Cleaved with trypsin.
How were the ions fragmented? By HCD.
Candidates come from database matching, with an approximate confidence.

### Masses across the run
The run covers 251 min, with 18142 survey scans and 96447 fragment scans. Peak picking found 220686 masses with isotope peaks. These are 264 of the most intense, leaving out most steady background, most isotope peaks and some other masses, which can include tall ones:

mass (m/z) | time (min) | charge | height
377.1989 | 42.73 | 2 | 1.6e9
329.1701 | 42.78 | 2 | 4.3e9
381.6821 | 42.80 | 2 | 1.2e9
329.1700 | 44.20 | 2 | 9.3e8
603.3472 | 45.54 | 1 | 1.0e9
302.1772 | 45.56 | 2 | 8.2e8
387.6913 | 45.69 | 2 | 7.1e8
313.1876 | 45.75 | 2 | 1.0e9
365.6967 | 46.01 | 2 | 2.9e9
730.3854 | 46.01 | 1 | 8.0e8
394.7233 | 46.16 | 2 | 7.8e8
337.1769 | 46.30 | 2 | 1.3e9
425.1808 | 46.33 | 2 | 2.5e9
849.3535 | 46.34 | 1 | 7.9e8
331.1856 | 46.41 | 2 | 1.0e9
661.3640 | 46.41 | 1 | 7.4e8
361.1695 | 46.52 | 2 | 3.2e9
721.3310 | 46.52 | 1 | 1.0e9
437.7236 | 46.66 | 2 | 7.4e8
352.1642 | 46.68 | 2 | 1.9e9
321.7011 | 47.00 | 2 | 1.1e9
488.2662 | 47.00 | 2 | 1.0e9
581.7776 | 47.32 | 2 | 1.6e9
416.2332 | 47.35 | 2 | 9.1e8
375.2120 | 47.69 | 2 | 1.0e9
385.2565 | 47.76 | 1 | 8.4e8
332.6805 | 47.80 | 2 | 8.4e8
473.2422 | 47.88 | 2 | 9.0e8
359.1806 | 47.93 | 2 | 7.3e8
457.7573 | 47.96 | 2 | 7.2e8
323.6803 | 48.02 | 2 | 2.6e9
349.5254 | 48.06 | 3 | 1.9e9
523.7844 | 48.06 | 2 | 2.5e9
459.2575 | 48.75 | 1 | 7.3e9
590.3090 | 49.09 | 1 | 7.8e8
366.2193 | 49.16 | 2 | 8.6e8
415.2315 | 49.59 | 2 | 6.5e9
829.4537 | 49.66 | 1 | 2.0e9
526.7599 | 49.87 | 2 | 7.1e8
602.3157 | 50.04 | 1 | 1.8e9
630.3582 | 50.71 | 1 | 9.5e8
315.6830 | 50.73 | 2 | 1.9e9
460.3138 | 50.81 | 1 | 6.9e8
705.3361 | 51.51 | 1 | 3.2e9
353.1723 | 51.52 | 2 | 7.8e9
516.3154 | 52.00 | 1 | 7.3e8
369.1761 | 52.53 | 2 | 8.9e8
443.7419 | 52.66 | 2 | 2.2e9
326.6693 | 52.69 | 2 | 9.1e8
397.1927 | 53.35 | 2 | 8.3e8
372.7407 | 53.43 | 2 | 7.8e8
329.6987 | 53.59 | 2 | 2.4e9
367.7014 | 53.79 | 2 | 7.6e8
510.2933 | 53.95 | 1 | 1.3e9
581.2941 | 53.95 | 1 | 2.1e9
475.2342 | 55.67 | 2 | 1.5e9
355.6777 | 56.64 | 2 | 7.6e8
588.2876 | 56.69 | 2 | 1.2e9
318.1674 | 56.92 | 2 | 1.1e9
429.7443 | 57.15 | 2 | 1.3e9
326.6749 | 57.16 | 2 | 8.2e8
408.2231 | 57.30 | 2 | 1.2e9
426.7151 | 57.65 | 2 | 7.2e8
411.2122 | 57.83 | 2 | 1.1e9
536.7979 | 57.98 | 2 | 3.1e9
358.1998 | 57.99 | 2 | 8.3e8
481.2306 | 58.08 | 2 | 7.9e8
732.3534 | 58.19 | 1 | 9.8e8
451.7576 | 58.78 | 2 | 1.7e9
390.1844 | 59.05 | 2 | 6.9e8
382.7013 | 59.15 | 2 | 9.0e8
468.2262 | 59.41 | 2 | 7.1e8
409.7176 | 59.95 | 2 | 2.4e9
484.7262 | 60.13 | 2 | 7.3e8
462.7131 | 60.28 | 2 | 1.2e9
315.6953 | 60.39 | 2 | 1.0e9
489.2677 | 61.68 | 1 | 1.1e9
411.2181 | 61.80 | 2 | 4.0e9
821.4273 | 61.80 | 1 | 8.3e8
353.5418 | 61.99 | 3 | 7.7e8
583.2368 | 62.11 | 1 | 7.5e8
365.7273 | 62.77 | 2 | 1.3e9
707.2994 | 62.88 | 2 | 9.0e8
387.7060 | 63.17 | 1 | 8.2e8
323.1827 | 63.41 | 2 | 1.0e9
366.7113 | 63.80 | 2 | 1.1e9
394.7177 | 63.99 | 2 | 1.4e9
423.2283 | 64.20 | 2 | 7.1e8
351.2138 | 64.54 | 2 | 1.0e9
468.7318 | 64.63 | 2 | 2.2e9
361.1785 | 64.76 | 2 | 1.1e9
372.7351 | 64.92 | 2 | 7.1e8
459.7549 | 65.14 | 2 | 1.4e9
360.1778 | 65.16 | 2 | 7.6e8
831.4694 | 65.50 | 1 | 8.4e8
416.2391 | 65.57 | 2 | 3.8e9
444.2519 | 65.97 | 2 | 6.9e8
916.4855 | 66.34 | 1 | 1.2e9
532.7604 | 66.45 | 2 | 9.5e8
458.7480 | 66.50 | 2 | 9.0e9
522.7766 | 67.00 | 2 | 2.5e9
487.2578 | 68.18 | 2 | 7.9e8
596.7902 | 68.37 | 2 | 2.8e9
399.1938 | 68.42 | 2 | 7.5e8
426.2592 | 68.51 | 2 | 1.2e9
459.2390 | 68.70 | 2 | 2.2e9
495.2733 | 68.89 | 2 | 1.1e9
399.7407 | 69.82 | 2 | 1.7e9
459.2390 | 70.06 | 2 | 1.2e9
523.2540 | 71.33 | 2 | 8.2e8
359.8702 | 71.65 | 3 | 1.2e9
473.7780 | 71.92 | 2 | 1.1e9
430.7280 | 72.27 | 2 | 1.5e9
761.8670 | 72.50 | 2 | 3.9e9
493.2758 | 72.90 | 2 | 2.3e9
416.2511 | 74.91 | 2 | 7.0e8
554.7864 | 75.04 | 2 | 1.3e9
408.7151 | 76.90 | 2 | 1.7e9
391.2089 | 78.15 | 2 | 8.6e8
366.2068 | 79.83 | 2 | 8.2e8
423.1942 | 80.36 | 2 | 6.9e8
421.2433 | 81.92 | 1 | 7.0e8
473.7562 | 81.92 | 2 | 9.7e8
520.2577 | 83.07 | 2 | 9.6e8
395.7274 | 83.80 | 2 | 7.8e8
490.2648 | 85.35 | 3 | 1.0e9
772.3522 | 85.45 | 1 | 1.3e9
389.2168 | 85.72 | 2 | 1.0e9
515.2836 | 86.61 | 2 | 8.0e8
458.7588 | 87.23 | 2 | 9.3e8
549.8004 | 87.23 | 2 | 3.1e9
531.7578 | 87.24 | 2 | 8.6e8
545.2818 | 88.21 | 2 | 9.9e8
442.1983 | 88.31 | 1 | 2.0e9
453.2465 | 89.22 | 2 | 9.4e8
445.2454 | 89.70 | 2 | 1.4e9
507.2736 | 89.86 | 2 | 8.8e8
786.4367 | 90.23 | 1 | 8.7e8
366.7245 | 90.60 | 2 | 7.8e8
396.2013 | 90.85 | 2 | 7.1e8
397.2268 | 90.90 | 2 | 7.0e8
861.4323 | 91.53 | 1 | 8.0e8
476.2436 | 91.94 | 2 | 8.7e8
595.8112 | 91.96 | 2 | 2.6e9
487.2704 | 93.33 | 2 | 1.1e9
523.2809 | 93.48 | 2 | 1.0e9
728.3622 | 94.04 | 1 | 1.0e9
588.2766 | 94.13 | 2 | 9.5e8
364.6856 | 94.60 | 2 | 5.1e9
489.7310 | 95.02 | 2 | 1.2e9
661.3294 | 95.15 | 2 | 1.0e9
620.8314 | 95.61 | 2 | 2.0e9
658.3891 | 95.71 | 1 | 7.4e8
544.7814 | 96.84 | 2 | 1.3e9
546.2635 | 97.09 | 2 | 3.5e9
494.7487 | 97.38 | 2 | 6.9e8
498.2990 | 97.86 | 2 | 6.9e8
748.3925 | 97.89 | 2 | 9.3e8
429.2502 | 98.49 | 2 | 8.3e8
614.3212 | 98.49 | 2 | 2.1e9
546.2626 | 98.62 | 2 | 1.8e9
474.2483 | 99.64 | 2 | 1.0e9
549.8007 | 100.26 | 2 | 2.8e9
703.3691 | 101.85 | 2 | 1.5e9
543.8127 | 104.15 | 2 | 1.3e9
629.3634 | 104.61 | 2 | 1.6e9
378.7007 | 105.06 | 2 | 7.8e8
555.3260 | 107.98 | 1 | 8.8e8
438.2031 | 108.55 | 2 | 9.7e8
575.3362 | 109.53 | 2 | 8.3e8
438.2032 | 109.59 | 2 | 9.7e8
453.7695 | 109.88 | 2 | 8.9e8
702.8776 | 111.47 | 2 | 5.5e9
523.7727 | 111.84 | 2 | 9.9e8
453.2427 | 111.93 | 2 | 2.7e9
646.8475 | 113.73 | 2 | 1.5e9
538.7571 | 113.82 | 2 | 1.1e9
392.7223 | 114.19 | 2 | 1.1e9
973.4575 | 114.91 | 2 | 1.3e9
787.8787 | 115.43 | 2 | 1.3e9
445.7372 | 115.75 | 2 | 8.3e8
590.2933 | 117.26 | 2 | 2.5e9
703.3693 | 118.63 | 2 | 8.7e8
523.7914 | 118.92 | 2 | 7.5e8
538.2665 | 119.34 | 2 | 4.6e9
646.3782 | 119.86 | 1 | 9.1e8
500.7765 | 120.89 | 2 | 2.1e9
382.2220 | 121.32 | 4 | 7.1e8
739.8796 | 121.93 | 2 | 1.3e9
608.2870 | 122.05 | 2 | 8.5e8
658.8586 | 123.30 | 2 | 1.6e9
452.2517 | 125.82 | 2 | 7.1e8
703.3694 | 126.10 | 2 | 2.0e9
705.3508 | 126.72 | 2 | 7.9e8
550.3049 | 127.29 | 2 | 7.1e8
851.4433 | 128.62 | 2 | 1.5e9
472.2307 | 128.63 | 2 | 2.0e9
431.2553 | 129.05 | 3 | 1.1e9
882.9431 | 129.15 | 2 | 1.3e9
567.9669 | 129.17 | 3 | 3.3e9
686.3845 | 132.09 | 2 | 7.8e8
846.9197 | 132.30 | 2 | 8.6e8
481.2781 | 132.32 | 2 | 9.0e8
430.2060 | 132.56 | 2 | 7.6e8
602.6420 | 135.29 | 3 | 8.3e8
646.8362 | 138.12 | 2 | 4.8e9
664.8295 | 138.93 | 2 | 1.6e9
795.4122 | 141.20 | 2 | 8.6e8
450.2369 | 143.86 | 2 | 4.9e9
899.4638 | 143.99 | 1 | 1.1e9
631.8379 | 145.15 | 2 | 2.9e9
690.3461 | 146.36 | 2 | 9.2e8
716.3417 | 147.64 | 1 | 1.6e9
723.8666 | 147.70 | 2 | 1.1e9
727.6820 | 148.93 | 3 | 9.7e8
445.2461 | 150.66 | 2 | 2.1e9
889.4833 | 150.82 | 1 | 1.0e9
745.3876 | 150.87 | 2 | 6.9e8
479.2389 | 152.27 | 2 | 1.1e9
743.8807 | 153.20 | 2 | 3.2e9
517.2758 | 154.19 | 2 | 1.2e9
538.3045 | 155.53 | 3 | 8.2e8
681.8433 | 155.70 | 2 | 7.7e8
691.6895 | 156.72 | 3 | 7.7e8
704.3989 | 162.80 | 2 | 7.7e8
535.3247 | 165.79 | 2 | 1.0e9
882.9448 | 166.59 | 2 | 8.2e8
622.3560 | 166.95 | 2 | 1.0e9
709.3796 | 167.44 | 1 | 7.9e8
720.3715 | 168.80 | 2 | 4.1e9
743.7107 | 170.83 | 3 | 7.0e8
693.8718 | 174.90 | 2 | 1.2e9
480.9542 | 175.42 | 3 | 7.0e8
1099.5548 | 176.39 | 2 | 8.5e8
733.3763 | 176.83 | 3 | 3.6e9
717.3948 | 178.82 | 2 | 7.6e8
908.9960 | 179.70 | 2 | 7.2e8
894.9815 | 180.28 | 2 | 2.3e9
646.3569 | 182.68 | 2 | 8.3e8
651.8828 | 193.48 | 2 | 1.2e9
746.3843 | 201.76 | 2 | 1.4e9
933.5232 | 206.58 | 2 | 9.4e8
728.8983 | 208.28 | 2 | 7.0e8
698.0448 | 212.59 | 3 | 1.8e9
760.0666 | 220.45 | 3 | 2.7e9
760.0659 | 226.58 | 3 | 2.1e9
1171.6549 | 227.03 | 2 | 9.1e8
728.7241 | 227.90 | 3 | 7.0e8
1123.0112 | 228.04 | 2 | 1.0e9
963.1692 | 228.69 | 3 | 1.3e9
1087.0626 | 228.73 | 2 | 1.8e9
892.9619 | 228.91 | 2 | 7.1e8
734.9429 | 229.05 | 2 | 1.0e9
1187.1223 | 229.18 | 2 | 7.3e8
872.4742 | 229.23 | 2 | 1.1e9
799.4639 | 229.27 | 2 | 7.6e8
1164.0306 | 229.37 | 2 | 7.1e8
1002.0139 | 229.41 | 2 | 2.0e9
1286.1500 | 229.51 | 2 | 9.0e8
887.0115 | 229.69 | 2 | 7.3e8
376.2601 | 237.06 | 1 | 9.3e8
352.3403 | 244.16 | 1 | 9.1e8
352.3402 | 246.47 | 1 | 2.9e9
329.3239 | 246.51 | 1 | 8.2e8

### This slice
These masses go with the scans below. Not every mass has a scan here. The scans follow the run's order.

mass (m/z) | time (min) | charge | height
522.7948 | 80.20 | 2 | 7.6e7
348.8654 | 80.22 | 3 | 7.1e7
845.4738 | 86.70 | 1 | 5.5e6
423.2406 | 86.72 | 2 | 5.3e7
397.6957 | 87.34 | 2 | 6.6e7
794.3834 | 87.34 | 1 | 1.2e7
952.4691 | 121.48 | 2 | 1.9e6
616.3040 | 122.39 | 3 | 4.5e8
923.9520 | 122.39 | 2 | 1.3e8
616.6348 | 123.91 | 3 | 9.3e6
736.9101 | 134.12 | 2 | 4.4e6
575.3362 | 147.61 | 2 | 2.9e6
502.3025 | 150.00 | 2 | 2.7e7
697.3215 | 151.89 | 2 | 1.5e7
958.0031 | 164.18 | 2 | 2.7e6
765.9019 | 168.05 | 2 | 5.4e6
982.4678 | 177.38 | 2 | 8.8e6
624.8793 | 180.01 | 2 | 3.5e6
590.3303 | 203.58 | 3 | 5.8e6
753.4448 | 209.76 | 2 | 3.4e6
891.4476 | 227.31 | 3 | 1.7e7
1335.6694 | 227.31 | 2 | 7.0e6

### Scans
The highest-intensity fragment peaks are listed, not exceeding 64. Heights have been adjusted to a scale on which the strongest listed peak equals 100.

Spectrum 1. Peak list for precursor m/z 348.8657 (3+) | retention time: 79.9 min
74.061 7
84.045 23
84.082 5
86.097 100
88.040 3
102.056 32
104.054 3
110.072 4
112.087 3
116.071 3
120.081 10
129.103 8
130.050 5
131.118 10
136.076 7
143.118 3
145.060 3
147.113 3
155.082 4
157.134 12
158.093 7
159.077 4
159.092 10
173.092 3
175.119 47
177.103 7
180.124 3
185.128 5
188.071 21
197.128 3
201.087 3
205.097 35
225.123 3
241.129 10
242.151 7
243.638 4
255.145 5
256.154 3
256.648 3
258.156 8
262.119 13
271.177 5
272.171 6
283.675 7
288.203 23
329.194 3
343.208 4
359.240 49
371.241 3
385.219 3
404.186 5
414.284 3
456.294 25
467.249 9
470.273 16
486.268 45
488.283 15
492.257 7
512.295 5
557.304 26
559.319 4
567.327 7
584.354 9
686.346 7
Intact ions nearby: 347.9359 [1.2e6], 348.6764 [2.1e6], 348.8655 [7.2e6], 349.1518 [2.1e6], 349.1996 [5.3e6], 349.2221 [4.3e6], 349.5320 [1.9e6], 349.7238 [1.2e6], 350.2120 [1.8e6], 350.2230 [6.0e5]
Peptide matches:
1. TRLDAEAIR (99%)
Peak assignments:
74.061	a1
84.045	imm. E-18
86.097	imm. L/I
88.040	imm. D
102.056	imm. E
112.087	imm. R-17
157.134	internal AI-28
158.093	y1-17
173.092	internal AE-28
175.119	y1
180.124	y3^2
185.128	internal AI
201.087	internal AE
241.129	b2-17
243.638	b4^2
258.156	b2
271.177	y2-17
288.203	y2
359.240	y3
371.241	b3
385.219	internal RLD
470.273	y4-18
486.268	b4
488.283	y4
557.304	b5
559.319	y5
686.346	b6

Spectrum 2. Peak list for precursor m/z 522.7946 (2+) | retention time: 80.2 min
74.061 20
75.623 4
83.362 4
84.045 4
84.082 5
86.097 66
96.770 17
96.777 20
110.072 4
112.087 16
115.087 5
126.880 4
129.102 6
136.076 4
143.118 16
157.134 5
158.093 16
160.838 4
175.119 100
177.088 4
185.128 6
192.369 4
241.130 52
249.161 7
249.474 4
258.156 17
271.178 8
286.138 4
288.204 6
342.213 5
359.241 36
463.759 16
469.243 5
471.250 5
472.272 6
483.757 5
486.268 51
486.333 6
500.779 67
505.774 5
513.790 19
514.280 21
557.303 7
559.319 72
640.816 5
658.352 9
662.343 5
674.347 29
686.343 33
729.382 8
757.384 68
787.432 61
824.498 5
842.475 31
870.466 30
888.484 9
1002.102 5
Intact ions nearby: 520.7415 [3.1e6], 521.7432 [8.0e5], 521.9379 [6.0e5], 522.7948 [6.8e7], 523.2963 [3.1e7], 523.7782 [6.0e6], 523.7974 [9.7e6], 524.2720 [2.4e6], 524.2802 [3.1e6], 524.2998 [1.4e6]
The same neutral mass as scan 1, at another charge and at about the same time. Recurring here: that scan's b2, b4, b5, b6, y1, y2, y3 and y5.
Peptide matches:
1. TRLDAEAIR (99%)
Peak assignments:
74.061	a1
84.045	imm. E-18
86.097	imm. L/I
112.087	imm. R-17
157.134	internal AI-28
158.093	y1-17
175.119	y1
185.128	internal AI
241.130	b2-17
258.156	b2
271.178	y2-17
288.204	y2
342.213	y3-17
359.241	y3
463.759	y8-17^2
469.243	b4-17
471.250	y4-17
472.272	y8^2
486.268	b4
513.790	prec-18^2
514.280	prec-17^2
557.303	b5
559.319	y5
658.352	a6
674.347	y6
686.343	b6
757.384	b7
787.432	y7
842.475	a8
870.466	b8

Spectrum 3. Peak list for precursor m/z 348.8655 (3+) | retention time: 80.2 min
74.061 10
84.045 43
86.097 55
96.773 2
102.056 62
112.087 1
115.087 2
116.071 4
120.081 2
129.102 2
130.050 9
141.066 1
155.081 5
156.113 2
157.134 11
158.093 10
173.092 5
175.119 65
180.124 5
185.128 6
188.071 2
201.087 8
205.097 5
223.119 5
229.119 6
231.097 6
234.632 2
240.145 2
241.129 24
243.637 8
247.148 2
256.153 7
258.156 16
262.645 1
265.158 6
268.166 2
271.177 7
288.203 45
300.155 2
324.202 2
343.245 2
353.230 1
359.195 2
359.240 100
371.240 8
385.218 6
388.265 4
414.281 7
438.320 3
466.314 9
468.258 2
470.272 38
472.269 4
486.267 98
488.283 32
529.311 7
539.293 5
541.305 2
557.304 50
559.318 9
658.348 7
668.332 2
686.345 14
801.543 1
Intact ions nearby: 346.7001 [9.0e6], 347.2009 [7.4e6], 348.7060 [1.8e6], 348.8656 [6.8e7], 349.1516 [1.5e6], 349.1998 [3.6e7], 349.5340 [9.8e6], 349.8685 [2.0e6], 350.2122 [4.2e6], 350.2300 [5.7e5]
The same neutral mass as scan 2, in a different charge state and at about the same time. Recurring here: that scan's b4, b5, b6, y1, y2, y3, y5 and y8^2.
Peptide matches:
1. TRLDAEAIR (99%)
Peak assignments:
74.061	a1
84.045	imm. E-18
86.097	imm. L/I
102.056	imm. E
112.087	imm. R-17
157.134	internal AI-28
158.093	y1-17
173.092	internal AE-28
175.119	y1
180.124	y3^2
185.128	internal AI
201.087	internal AE
229.119	internal LD
234.632	b4-18^2
240.145	b2-18
241.129	b2-17
243.637	b4^2
258.156	b2
271.177	y2-17
288.203	y2
300.155	internal LDA
343.245	a3
353.230	b3-18
359.240	y3
371.240	b3
385.218	y7-18^2
468.258	b4-18
470.272	y4-18
472.269	y8^2
486.267	b4
488.283	y4
529.311	a5
539.293	b5-18
541.305	y5-18
557.304	b5
559.318	y5
658.348	a6
668.332	b6-18
686.345	b6

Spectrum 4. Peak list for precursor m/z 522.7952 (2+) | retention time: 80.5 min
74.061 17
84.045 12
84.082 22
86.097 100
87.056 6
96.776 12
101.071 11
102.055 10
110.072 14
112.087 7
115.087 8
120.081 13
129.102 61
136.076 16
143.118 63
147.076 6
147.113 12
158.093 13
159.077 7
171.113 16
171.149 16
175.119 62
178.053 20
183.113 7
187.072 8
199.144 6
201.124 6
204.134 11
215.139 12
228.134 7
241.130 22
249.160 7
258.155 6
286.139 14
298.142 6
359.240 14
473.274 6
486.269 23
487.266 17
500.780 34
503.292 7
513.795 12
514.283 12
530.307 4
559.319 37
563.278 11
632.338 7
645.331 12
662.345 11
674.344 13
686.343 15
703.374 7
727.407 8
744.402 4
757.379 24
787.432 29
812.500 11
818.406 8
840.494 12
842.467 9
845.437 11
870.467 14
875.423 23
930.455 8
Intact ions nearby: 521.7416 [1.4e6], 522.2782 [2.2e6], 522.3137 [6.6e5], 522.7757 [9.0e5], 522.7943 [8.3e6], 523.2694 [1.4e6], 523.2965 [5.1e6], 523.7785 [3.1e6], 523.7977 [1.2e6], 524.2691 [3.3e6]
The same neutral mass as scan 1, in a different charge state. Shared peaks include that scan's b2, b4, b6, y1, y3 and y5.
Peptide matches:
1. TRLDAEAIR (99%)
Peak assignments:
74.061	a1
84.045	imm. E-18
86.097	imm. L/I
102.055	imm. E
112.087	imm. R-17
158.093	y1-17
175.119	y1
241.130	b2-17
258.155	b2
359.240	y3
486.269	b4
513.795	prec-18^2
514.283	prec-17^2
559.319	y5
674.344	y6
686.343	b6
757.379	b7
787.432	y7
842.467	a8
870.467	b8

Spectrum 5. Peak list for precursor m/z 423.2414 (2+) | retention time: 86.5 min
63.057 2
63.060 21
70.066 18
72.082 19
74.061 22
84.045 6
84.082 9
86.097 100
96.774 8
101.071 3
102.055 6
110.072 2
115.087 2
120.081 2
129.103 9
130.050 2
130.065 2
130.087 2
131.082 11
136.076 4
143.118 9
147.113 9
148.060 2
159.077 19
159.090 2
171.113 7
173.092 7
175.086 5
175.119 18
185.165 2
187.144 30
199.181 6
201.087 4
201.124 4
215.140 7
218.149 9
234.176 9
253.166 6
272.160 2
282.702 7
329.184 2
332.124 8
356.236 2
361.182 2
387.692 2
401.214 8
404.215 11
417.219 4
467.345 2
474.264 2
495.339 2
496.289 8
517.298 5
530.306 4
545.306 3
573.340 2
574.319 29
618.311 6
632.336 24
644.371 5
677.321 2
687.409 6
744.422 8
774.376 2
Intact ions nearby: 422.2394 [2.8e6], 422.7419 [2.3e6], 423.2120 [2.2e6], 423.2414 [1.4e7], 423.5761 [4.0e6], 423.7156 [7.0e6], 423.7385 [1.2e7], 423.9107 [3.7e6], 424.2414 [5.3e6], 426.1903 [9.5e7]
Peptide matches:
1. TGLGLGEAK (99%)
Peak assignments:
74.061	a1
84.045	imm. E-18
84.082	imm. K-17
86.097	imm. L/I
102.055	imm. E
129.103	y1-18
130.087	y1-17
131.082	a2
143.118	internal GL-28
147.113	y1
159.077	b2
171.113	internal GL
173.092	internal EA-28
201.087	internal EA
201.124	y2-17
218.149	y2
272.160	b3
329.184	b4
404.215	y4
517.298	y5
574.319	y6
687.409	y7
744.422	y8

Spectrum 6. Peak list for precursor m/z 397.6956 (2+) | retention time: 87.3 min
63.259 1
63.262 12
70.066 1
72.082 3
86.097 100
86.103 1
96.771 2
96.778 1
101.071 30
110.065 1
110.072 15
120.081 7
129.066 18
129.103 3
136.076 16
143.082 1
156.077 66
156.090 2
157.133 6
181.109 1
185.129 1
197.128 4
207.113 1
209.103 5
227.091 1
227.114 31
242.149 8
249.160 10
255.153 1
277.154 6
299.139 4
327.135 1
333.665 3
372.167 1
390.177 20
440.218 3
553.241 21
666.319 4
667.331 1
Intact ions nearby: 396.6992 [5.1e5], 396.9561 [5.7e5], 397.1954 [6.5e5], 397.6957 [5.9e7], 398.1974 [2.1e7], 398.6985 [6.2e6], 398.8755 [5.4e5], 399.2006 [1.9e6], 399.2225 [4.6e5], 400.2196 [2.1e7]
Peptide matches:
1. GALYYAH (98%)
Peak assignments:
86.097	imm. L/I
101.071	a2
110.072	imm. H
129.066	b2
136.076	imm. Y
156.077	y1
157.133	internal AL-28
185.129	internal AL
209.103	y2-18
227.114	y2
242.149	b3
249.160	internal LY-28
277.154	internal LY
299.139	internal YY-28
327.135	internal YY
333.665	y5^2
372.167	y3-18
390.177	y3
440.218	internal LYY
553.241	y4
666.319	y5

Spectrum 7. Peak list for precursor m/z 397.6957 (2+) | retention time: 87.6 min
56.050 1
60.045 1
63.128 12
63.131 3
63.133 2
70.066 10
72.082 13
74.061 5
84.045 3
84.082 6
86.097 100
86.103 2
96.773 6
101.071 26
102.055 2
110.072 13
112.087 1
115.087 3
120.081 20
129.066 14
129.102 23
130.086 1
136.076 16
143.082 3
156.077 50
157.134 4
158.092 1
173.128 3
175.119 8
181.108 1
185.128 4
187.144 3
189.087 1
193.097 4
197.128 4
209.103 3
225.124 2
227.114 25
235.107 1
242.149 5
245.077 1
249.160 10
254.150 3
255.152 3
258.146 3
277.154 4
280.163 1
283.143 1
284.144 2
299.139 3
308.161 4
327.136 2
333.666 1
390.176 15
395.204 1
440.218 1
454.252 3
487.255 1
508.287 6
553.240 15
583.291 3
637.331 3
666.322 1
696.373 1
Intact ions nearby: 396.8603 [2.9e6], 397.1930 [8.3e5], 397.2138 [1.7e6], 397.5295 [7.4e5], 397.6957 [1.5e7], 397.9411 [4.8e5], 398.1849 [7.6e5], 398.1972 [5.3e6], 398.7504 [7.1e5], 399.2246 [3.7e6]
The same precursor as scan 6 and at about the same time. Shared peaks include that scan's b2, b3, y1, y2, y3, y4, y5 and y5^2.
Peptide matches:
1. GALYYAH (95%)
Peak assignments:
86.097	imm. L/I
101.071	a2
110.072	imm. H
129.066	b2
136.076	imm. Y
156.077	y1
157.134	internal AL-28
185.128	internal AL
209.103	y2-18
227.114	y2
235.107	internal YA
242.149	b3
249.160	internal LY-28
277.154	internal LY
299.139	internal YY-28
327.136	internal YY
333.666	y5^2
390.176	y3
440.218	internal LYY
553.240	y4
666.322	y5

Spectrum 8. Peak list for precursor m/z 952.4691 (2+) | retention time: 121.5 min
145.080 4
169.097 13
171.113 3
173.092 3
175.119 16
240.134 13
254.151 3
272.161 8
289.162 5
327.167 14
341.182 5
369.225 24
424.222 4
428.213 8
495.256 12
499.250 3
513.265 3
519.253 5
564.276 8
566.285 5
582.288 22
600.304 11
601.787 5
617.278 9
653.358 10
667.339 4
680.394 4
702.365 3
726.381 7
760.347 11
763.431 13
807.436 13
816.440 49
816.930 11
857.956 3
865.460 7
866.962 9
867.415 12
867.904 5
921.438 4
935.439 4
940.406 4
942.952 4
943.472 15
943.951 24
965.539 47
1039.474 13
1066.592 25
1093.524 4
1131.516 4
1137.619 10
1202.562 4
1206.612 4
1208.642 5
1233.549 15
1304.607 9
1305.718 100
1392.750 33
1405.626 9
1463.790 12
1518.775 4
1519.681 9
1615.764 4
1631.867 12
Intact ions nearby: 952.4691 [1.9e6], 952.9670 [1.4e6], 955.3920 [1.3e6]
Peptide matches:
1. GITINTAH(cam)VEYETENR (90%)
Peak assignments:
171.113	b2
175.119	y1
254.151	b3-18
272.161	b3
289.162	y2
424.222	b8-18^2
519.253	y4
617.278	y9^2
653.358	b7-18
760.347	y12^2
865.460	b8
867.415	y14^2
940.406	y7
943.472	prec-18^2
943.951	prec-17^2
1039.474	y8
1233.549	y9
1304.607	y10
1405.626	y11
1519.681	y12
1615.764	b14

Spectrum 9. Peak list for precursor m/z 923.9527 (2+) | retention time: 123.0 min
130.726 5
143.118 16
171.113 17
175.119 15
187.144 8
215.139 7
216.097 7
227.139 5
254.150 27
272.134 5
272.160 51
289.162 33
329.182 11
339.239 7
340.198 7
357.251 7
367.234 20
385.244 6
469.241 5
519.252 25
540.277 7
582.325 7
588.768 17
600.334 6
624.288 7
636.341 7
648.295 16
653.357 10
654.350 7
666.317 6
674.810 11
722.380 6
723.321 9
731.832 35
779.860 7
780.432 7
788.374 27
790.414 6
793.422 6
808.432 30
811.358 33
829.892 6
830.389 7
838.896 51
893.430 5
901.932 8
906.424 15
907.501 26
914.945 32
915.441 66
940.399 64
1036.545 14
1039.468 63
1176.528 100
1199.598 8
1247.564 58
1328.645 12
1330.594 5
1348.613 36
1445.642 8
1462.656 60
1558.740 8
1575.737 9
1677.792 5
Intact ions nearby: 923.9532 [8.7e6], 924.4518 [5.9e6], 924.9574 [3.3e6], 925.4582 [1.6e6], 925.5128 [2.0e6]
Against scan 8, the neutral mass is about 57.03 Da lighter. Recurring here: scan 8's b2, b3, y1, y2, y4, y7 and y8. Shifted by that mass, divided by the ion's charge: that scan's b8 to 808.432, b14 to 1558.740, y9 to 1176.528, y9^2 to 588.768, y10 to 1247.564.
Peptide matches:
1. GITINTAHVEYETENR (99%)
Peak assignments:
143.118	a2
171.113	b2
175.119	y1
187.144	internal IT-28
215.139	internal IT
216.097	internal NT
254.150	b3-18
272.134	y2-17
272.160	b3
289.162	y2
329.182	internal TIN
357.251	a4
367.234	b4-18
385.244	b4
519.252	y4
582.325	b6-18
588.768	y9^2
600.334	b6
624.288	y10^2
648.295	y5
653.357	b7-18
654.350	b7-17
674.810	y11^2
723.321	y12-17^2
731.832	y12^2
780.432	a8
788.374	y13^2
790.414	b8-18
808.432	b8
811.358	y6
829.892	y14-18^2
830.389	y14-17^2
838.896	y14^2
907.501	b9
914.945	prec-18^2
915.441	prec-17^2
940.399	y7
1036.545	b10
1039.468	y8
1176.528	y9
1199.598	b11
1247.564	y10
1328.645	b12
1330.594	y11-18
1348.613	y11
1462.656	y12
1558.740	b14
1575.737	y13

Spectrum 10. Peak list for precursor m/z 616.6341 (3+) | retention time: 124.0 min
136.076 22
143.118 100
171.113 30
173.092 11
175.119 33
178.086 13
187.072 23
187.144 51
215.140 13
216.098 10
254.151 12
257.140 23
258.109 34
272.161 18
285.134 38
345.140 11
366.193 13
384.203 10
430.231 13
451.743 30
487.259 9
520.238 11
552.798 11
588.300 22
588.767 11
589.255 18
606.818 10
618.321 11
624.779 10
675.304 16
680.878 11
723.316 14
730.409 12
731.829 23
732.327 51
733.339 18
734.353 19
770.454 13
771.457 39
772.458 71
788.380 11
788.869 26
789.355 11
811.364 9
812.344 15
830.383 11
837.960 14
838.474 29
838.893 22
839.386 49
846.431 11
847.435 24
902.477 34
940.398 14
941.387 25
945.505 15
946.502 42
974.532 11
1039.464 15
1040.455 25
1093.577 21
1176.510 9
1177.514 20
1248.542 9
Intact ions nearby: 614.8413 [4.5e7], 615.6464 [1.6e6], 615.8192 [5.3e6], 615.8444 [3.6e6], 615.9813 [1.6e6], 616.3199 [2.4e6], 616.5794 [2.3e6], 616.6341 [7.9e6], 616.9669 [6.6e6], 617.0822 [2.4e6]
Against scan 9, the neutral mass is about 0.99 Da heavier. Recurring here: that scan's b2, b3 and y1. Shifted by that mass: scan 9's y4 to 520.238, y6 to 812.344, y7 to 941.387, y8 to 1040.455, y9 to 1177.514.
Peptide matches:
1. GITINTAHVEYETEN(deam)R (95%)
Peak assignments:
136.076	imm. Y
143.118	a2
171.113	b2
175.119	y1
254.151	b3-18
272.161	b3
430.231	internal TINT
520.238	y4
589.255	y9^2
624.779	y10^2
675.304	y11^2
723.316	y12-18^2
732.327	y12^2
788.869	y13^2
812.344	y6
830.383	y14-18^2
839.386	y14^2
941.387	y7
1040.455	y8
1177.514	y9
1248.542	y10

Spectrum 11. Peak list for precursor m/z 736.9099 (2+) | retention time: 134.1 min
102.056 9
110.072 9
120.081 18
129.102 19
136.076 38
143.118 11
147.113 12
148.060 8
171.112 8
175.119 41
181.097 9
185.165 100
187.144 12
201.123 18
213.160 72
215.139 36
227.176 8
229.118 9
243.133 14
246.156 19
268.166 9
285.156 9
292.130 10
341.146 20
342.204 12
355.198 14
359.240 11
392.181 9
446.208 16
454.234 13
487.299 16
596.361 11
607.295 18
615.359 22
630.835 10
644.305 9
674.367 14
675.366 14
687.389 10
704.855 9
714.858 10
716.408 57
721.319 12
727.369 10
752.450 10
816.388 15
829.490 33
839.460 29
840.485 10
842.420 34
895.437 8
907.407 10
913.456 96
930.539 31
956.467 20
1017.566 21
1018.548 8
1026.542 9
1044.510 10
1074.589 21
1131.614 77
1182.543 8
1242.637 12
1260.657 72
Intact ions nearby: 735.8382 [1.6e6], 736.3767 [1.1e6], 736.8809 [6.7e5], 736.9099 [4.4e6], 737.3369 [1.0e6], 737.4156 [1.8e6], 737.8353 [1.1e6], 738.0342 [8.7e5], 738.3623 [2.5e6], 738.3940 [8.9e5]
Peptide matches:
1. VLEGGSTLTQQIAR (99%)
Peak assignments:
102.056	imm. E
175.119	y1
185.165	a2
187.144	internal TL-28
213.160	b2
215.139	internal TL
243.133	internal LE
246.156	y2
342.204	b3
359.240	y3
487.299	y4
615.359	y5
630.835	y12^2
716.408	y6
829.490	y7
930.539	y8
1017.566	y9
1074.589	y10
1131.614	y11
1242.637	y12-18
1260.657	y12

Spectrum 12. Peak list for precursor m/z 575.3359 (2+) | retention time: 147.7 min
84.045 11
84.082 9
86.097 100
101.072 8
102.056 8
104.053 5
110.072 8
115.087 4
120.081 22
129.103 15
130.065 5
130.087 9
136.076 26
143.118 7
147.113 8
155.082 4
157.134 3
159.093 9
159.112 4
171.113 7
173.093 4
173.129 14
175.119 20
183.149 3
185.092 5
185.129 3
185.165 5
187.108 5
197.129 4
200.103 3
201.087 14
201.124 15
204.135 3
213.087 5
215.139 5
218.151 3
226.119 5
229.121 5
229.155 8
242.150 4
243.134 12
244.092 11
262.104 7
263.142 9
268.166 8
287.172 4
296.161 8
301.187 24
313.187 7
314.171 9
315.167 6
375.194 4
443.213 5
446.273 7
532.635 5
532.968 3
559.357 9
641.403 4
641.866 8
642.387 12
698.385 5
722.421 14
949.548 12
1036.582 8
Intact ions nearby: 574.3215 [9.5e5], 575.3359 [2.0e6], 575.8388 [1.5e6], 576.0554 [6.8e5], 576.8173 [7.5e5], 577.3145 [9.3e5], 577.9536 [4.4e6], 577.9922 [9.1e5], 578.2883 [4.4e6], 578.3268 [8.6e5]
Peptide matches:
1. LSGGLYIVTAR (99%)
Peak assignments:
86.097	imm. L/I
136.076	imm. Y
173.129	a2
175.119	y1
201.124	b2
287.172	a4
315.167	b4
446.273	y4
559.357	y5
722.421	y6
949.548	y9
1036.582	y10

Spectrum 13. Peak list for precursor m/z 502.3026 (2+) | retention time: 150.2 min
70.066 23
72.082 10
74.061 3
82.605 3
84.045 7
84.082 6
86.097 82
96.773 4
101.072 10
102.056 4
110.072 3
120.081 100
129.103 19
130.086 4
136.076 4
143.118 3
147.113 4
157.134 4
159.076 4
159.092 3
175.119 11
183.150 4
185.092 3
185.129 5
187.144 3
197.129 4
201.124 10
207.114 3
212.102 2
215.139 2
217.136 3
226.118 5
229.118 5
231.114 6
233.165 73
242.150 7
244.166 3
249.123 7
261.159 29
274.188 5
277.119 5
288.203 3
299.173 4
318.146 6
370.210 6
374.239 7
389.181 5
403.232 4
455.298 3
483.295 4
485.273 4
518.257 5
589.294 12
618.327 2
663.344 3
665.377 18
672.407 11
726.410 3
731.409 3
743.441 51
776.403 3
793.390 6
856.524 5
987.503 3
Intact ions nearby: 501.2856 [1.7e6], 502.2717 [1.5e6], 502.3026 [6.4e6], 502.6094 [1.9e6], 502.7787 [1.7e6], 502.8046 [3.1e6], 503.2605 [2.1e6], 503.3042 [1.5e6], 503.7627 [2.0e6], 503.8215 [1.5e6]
Peptide matches:
1. FLAGLQLNK (98%)
Peak assignments:
84.045	imm. Q-17
84.082	imm. K-17
86.097	imm. L/I
101.072	imm. Q
120.081	imm. F
129.103	y1-18
130.086	y1-17
147.113	y1
157.134	internal LA-28
185.129	internal LA
233.165	a2
242.150	internal LQ
261.159	b2
299.173	internal GLQ
370.210	internal AGLQ
374.239	y3
485.273	y4-17
672.407	y6
726.410	b7-17
743.441	b7
856.524	y8

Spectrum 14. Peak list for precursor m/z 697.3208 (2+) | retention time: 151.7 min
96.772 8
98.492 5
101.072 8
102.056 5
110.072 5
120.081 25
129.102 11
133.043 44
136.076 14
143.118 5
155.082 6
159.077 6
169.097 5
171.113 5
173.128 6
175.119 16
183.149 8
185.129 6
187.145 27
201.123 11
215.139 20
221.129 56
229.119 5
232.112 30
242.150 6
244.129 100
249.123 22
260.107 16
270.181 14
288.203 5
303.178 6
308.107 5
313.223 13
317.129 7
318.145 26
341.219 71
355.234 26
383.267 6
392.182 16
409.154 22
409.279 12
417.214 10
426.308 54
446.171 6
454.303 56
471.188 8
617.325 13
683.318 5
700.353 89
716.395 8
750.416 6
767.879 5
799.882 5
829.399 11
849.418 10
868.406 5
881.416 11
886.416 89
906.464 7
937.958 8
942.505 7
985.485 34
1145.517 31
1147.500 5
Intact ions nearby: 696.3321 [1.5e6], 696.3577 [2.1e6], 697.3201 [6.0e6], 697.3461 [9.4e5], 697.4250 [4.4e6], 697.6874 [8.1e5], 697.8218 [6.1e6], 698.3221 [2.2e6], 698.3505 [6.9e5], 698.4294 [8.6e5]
Peptide matches:
1. TFC(cam)VGEPWNQR (99%)
Peak assignments:
101.072	imm. Q
102.056	imm. E
120.081	imm. F
133.043	imm. C(cam)
175.119	y1
221.129	a2
249.123	b2
303.178	y2
317.129	internal C(cam)VG
409.154	b3
446.171	internal C(cam)VGE
700.353	y5
829.399	y6
868.406	y7-18
886.416	y7
985.485	y8
1145.517	y9

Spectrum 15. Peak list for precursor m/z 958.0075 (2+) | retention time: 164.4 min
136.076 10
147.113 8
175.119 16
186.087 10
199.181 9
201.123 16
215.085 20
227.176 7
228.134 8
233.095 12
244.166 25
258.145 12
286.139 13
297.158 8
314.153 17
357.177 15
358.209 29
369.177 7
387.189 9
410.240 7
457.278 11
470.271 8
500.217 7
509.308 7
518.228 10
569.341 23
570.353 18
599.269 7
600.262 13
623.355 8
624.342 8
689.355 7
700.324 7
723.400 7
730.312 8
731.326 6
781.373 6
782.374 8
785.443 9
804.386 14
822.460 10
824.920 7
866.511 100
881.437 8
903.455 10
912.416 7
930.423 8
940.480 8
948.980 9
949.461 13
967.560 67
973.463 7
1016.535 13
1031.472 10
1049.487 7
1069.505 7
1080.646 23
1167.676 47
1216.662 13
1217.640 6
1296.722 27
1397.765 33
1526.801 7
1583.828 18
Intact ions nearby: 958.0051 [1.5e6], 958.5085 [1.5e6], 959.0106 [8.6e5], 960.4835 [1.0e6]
Peptide matches:
1. MTVGETESLTPAQLVNPK (90%)
Peak assignments:
147.113	y1
201.123	internal TV
215.085	b2-18
233.095	b2
244.166	y2
258.145	internal TVG
286.139	internal VGE
297.158	internal PAQ
314.153	b3-18
358.209	y3
387.189	internal TVGE
410.240	internal PAQL
457.278	y4
500.217	b5-18
509.308	internal PAQLV
518.228	b5
623.355	internal PAQLVN
730.312	b7-18
866.511	y8
930.423	b9-18
948.980	prec-18^2
967.560	y9
1031.472	b10-18
1049.487	b10
1080.646	y10
1167.676	y11
1296.722	y12
1397.765	y13
1526.801	y14
1583.828	y15

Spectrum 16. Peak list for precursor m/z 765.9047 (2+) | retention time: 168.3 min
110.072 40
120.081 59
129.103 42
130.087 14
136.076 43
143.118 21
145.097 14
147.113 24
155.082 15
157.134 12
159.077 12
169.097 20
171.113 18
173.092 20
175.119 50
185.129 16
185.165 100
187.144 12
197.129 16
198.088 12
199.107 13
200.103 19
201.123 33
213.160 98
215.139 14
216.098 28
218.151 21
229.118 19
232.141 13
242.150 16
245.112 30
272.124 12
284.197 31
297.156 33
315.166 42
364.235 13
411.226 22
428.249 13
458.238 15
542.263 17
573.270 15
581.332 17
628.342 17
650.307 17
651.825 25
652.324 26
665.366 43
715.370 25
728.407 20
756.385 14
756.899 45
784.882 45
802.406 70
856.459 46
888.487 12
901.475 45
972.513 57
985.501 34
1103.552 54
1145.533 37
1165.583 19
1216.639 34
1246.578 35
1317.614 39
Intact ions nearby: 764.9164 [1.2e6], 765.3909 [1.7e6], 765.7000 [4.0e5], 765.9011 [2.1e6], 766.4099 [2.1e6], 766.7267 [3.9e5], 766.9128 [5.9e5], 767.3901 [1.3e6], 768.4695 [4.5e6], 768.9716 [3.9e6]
Peptide matches:
1. QSVIMAVSSGLGRPE (99%)
Peak assignments:
198.088	b2-18
216.098	b2
245.112	y2
297.156	b3-18
315.166	b3
411.226	b4-17
428.249	b4
458.238	y4
542.263	b5-17
628.342	y6
715.370	y7
756.899	prec-18^2
802.406	y8
901.475	y9
972.513	y10
1103.552	y11
1216.639	y12

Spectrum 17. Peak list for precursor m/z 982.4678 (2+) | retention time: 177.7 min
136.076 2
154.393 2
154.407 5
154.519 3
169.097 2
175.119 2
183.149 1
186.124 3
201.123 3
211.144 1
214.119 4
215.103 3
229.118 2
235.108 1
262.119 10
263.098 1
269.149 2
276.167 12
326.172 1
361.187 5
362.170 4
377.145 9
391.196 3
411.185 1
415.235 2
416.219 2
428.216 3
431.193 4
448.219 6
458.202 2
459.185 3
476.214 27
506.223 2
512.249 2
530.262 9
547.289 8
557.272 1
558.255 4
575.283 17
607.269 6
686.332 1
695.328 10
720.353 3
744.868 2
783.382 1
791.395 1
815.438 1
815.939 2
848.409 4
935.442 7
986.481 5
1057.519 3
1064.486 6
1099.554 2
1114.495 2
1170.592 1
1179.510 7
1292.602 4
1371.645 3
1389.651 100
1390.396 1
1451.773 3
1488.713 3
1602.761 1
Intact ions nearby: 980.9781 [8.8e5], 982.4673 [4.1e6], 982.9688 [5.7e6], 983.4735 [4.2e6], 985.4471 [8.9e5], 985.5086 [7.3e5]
Peptide matches: no peptide assigned

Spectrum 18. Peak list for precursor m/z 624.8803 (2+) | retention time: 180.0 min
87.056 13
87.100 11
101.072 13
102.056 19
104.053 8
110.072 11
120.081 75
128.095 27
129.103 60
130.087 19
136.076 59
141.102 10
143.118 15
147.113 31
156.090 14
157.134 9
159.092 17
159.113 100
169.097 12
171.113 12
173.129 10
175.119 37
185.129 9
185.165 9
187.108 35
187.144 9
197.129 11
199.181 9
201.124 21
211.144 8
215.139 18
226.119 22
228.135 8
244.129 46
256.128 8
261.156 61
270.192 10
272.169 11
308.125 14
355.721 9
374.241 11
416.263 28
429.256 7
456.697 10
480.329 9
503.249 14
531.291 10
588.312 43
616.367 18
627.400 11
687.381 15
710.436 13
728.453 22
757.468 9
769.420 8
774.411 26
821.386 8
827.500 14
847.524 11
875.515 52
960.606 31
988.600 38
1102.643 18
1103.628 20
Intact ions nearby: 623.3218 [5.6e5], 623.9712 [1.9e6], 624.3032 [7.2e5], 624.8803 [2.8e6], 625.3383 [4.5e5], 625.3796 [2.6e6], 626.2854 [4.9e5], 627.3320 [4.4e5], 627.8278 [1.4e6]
Peptide matches:
1. RIPIFTFINK (99%)
Peak assignments:
87.056	imm. N
120.081	imm. F
129.103	y1-18
130.087	y1-17
147.113	y1
244.129	y2-17
261.156	y2
270.192	b2
355.721	b6-18^2
374.241	y3
429.256	b7-18^2
480.329	b4
616.367	prec-17^2
627.400	b5
710.436	b6-18
728.453	b6
769.420	y6
847.524	a7
875.515	b7
960.606	a8
988.600	b8
1102.643	b9

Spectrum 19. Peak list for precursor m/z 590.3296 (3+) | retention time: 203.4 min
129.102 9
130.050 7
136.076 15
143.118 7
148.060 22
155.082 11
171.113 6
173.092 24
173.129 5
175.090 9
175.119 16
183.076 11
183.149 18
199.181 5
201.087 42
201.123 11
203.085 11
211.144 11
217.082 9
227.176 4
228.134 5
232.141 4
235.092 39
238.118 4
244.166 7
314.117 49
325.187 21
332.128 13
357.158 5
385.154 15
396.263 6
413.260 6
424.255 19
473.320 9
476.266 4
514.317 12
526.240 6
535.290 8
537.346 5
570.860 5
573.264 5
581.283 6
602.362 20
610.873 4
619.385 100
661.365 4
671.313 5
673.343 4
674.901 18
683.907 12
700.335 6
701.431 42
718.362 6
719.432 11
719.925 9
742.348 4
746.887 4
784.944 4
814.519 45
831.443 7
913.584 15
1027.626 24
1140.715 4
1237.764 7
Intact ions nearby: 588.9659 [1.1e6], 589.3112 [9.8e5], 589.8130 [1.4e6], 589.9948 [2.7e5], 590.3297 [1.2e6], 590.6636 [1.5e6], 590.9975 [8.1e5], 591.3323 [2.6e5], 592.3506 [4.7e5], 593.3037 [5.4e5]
Peptide matches:
1. EAMAEPLNVIVEAVKR (99%)
Peak assignments:
143.118	internal AV-28
171.113	internal AV
173.092	a2
175.090	internal AM-28
175.119	y1
183.076	b2-18
183.149	internal PL-28
201.087	b2
203.085	internal AM
211.144	internal PL
228.134	internal LN
314.117	b3-18
325.187	internal PLN
332.128	b3
385.154	b4-18
424.255	internal PLNV
473.320	y4
514.317	y9^2
570.860	y10^2
602.362	y5
610.873	y11-17^2
619.385	y11^2
674.901	y12-18^2
683.907	y12^2
701.431	y6
719.432	y13^2
742.348	b7
784.944	y14^2
814.519	y7
913.584	y8
1027.626	y9
1140.715	y10
1237.764	y11

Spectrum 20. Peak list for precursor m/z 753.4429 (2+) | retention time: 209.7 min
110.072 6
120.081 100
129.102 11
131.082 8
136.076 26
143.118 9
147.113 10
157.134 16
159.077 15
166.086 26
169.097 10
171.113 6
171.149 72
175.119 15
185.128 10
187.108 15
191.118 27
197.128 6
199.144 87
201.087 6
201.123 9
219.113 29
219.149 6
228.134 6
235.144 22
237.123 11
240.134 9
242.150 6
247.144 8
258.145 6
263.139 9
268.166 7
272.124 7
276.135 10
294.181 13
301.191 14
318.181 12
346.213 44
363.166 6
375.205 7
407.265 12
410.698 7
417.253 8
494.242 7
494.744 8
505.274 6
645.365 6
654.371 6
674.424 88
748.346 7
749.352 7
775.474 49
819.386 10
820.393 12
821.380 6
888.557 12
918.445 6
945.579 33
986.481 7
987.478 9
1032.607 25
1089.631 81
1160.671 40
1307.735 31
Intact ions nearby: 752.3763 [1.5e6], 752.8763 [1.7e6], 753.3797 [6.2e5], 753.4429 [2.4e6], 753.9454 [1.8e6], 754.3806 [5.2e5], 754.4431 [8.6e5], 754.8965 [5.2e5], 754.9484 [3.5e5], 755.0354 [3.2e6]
Peptide matches:
1. VVFAGSGITPGLLFK (99%)
Peak assignments:
120.081	imm. F
129.102	y1-18
143.118	internal GI-28
147.113	y1
171.113	internal GI
171.149	a2
191.118	internal FA-28
199.144	b2
219.113	internal FA
219.149	internal VF-28
240.134	internal SGI-18
247.144	internal VF
258.145	internal SGI
268.166	internal PGL
276.135	internal FAG
294.181	y2
318.181	internal VFA
346.213	b3
363.166	internal FAGS
375.205	internal VFAG
407.265	y3
417.253	b4
645.365	y13-18^2
654.371	y13^2
674.424	y6
775.474	y7
888.557	y8
945.579	y9
1032.607	y10
1089.631	y11
1160.671	y12
1307.735	y13

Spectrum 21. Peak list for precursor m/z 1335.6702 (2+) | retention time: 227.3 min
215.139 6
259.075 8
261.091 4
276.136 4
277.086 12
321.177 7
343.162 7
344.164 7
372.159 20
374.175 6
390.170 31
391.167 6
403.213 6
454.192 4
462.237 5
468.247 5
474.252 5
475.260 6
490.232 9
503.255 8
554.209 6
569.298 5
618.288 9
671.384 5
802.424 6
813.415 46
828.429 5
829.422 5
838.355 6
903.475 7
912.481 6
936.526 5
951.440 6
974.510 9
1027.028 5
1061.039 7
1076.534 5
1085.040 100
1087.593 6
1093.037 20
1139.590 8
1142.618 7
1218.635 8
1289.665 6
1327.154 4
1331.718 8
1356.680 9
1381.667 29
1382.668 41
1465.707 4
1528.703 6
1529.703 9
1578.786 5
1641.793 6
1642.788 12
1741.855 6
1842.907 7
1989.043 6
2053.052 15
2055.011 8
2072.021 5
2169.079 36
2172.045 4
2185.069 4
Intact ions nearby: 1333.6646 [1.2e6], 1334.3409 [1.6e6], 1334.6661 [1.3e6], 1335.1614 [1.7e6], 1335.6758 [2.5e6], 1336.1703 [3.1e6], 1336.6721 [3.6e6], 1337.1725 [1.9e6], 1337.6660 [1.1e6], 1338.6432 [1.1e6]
Peptide matches:
1. EMLLPPDEDAN(deam)IIMLATGTGIAPMR (60%)
2. EMLLPPDEDANIIMLATGTGIAPMR selected as M+1 (30%)
Peak assignments (first sequence):
261.091	b2
374.175	b3
403.213	y3
474.252	y4
802.424	y8
903.475	y9
974.510	y10
1087.593	y11
1218.635	y12
1327.154	prec-17^2
1331.718	y13

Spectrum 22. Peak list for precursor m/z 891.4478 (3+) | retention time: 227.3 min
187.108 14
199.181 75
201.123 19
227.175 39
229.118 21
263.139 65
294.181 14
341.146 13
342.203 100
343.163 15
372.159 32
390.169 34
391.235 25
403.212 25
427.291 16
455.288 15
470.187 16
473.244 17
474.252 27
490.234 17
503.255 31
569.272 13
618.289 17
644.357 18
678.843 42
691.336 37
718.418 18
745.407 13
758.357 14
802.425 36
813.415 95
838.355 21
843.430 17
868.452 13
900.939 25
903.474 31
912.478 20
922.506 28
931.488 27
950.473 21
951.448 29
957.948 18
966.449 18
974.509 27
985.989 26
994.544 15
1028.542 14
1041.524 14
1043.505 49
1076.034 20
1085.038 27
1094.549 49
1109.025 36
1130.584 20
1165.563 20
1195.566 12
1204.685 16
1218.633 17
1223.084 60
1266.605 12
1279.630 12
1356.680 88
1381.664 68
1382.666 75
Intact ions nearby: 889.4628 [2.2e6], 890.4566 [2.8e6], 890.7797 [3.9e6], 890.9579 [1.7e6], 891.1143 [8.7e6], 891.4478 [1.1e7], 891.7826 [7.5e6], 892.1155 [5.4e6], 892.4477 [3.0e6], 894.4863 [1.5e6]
Peptide matches:
1. EMLLPPDEDAN(deam)IIMLATGTGIAPMR selected as M+2 (85%)
2. EMLLPPDEDANIIMLATGTGIAPMR selected as M+3 (5%)
Peak assignments (first sequence):
229.118	y4-17^2
403.212	y3
474.252	y4
644.357	y6
745.407	y7
802.425	y8
903.474	y9
974.509	y10
1218.633	y12

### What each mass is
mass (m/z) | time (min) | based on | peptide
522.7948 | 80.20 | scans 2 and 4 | TRLDAEAIR
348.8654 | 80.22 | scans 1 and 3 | TRLDAEAIR
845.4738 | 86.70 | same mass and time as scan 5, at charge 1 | TGLGLGEAK
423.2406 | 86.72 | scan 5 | TGLGLGEAK
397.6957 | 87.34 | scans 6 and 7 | GALYYAH
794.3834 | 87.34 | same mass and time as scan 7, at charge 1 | GALYYAH
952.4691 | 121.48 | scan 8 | GITINTAH(cam)VEYETENR
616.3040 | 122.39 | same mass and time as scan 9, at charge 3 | GITINTAHVEYETENR
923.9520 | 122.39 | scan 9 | GITINTAHVEYETENR
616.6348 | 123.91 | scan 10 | GITINTAHVEYETEN(deam)R
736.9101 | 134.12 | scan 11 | VLEGGSTLTQQIAR
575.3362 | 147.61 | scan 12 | LSGGLYIVTAR
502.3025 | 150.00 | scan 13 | FLAGLQLNK
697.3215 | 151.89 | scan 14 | TFC(cam)VGEPWNQR
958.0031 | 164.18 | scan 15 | MTVGETESLTPAQLVNPK
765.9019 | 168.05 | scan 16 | QSVIMAVSSGLGRPE
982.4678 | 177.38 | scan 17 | unlabelled
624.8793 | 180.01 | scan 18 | RIPIFTFINK
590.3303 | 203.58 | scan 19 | EAMAEPLNVIVEAVKR
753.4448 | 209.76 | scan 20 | VVFAGSGITPGLLFK
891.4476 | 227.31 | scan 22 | EMLLPPDEDAN(deam)IIMLATGTGIAPMR selected as M+2
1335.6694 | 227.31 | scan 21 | EMLLPPDEDAN(deam)IIMLATGTGIAPMR (uncertain)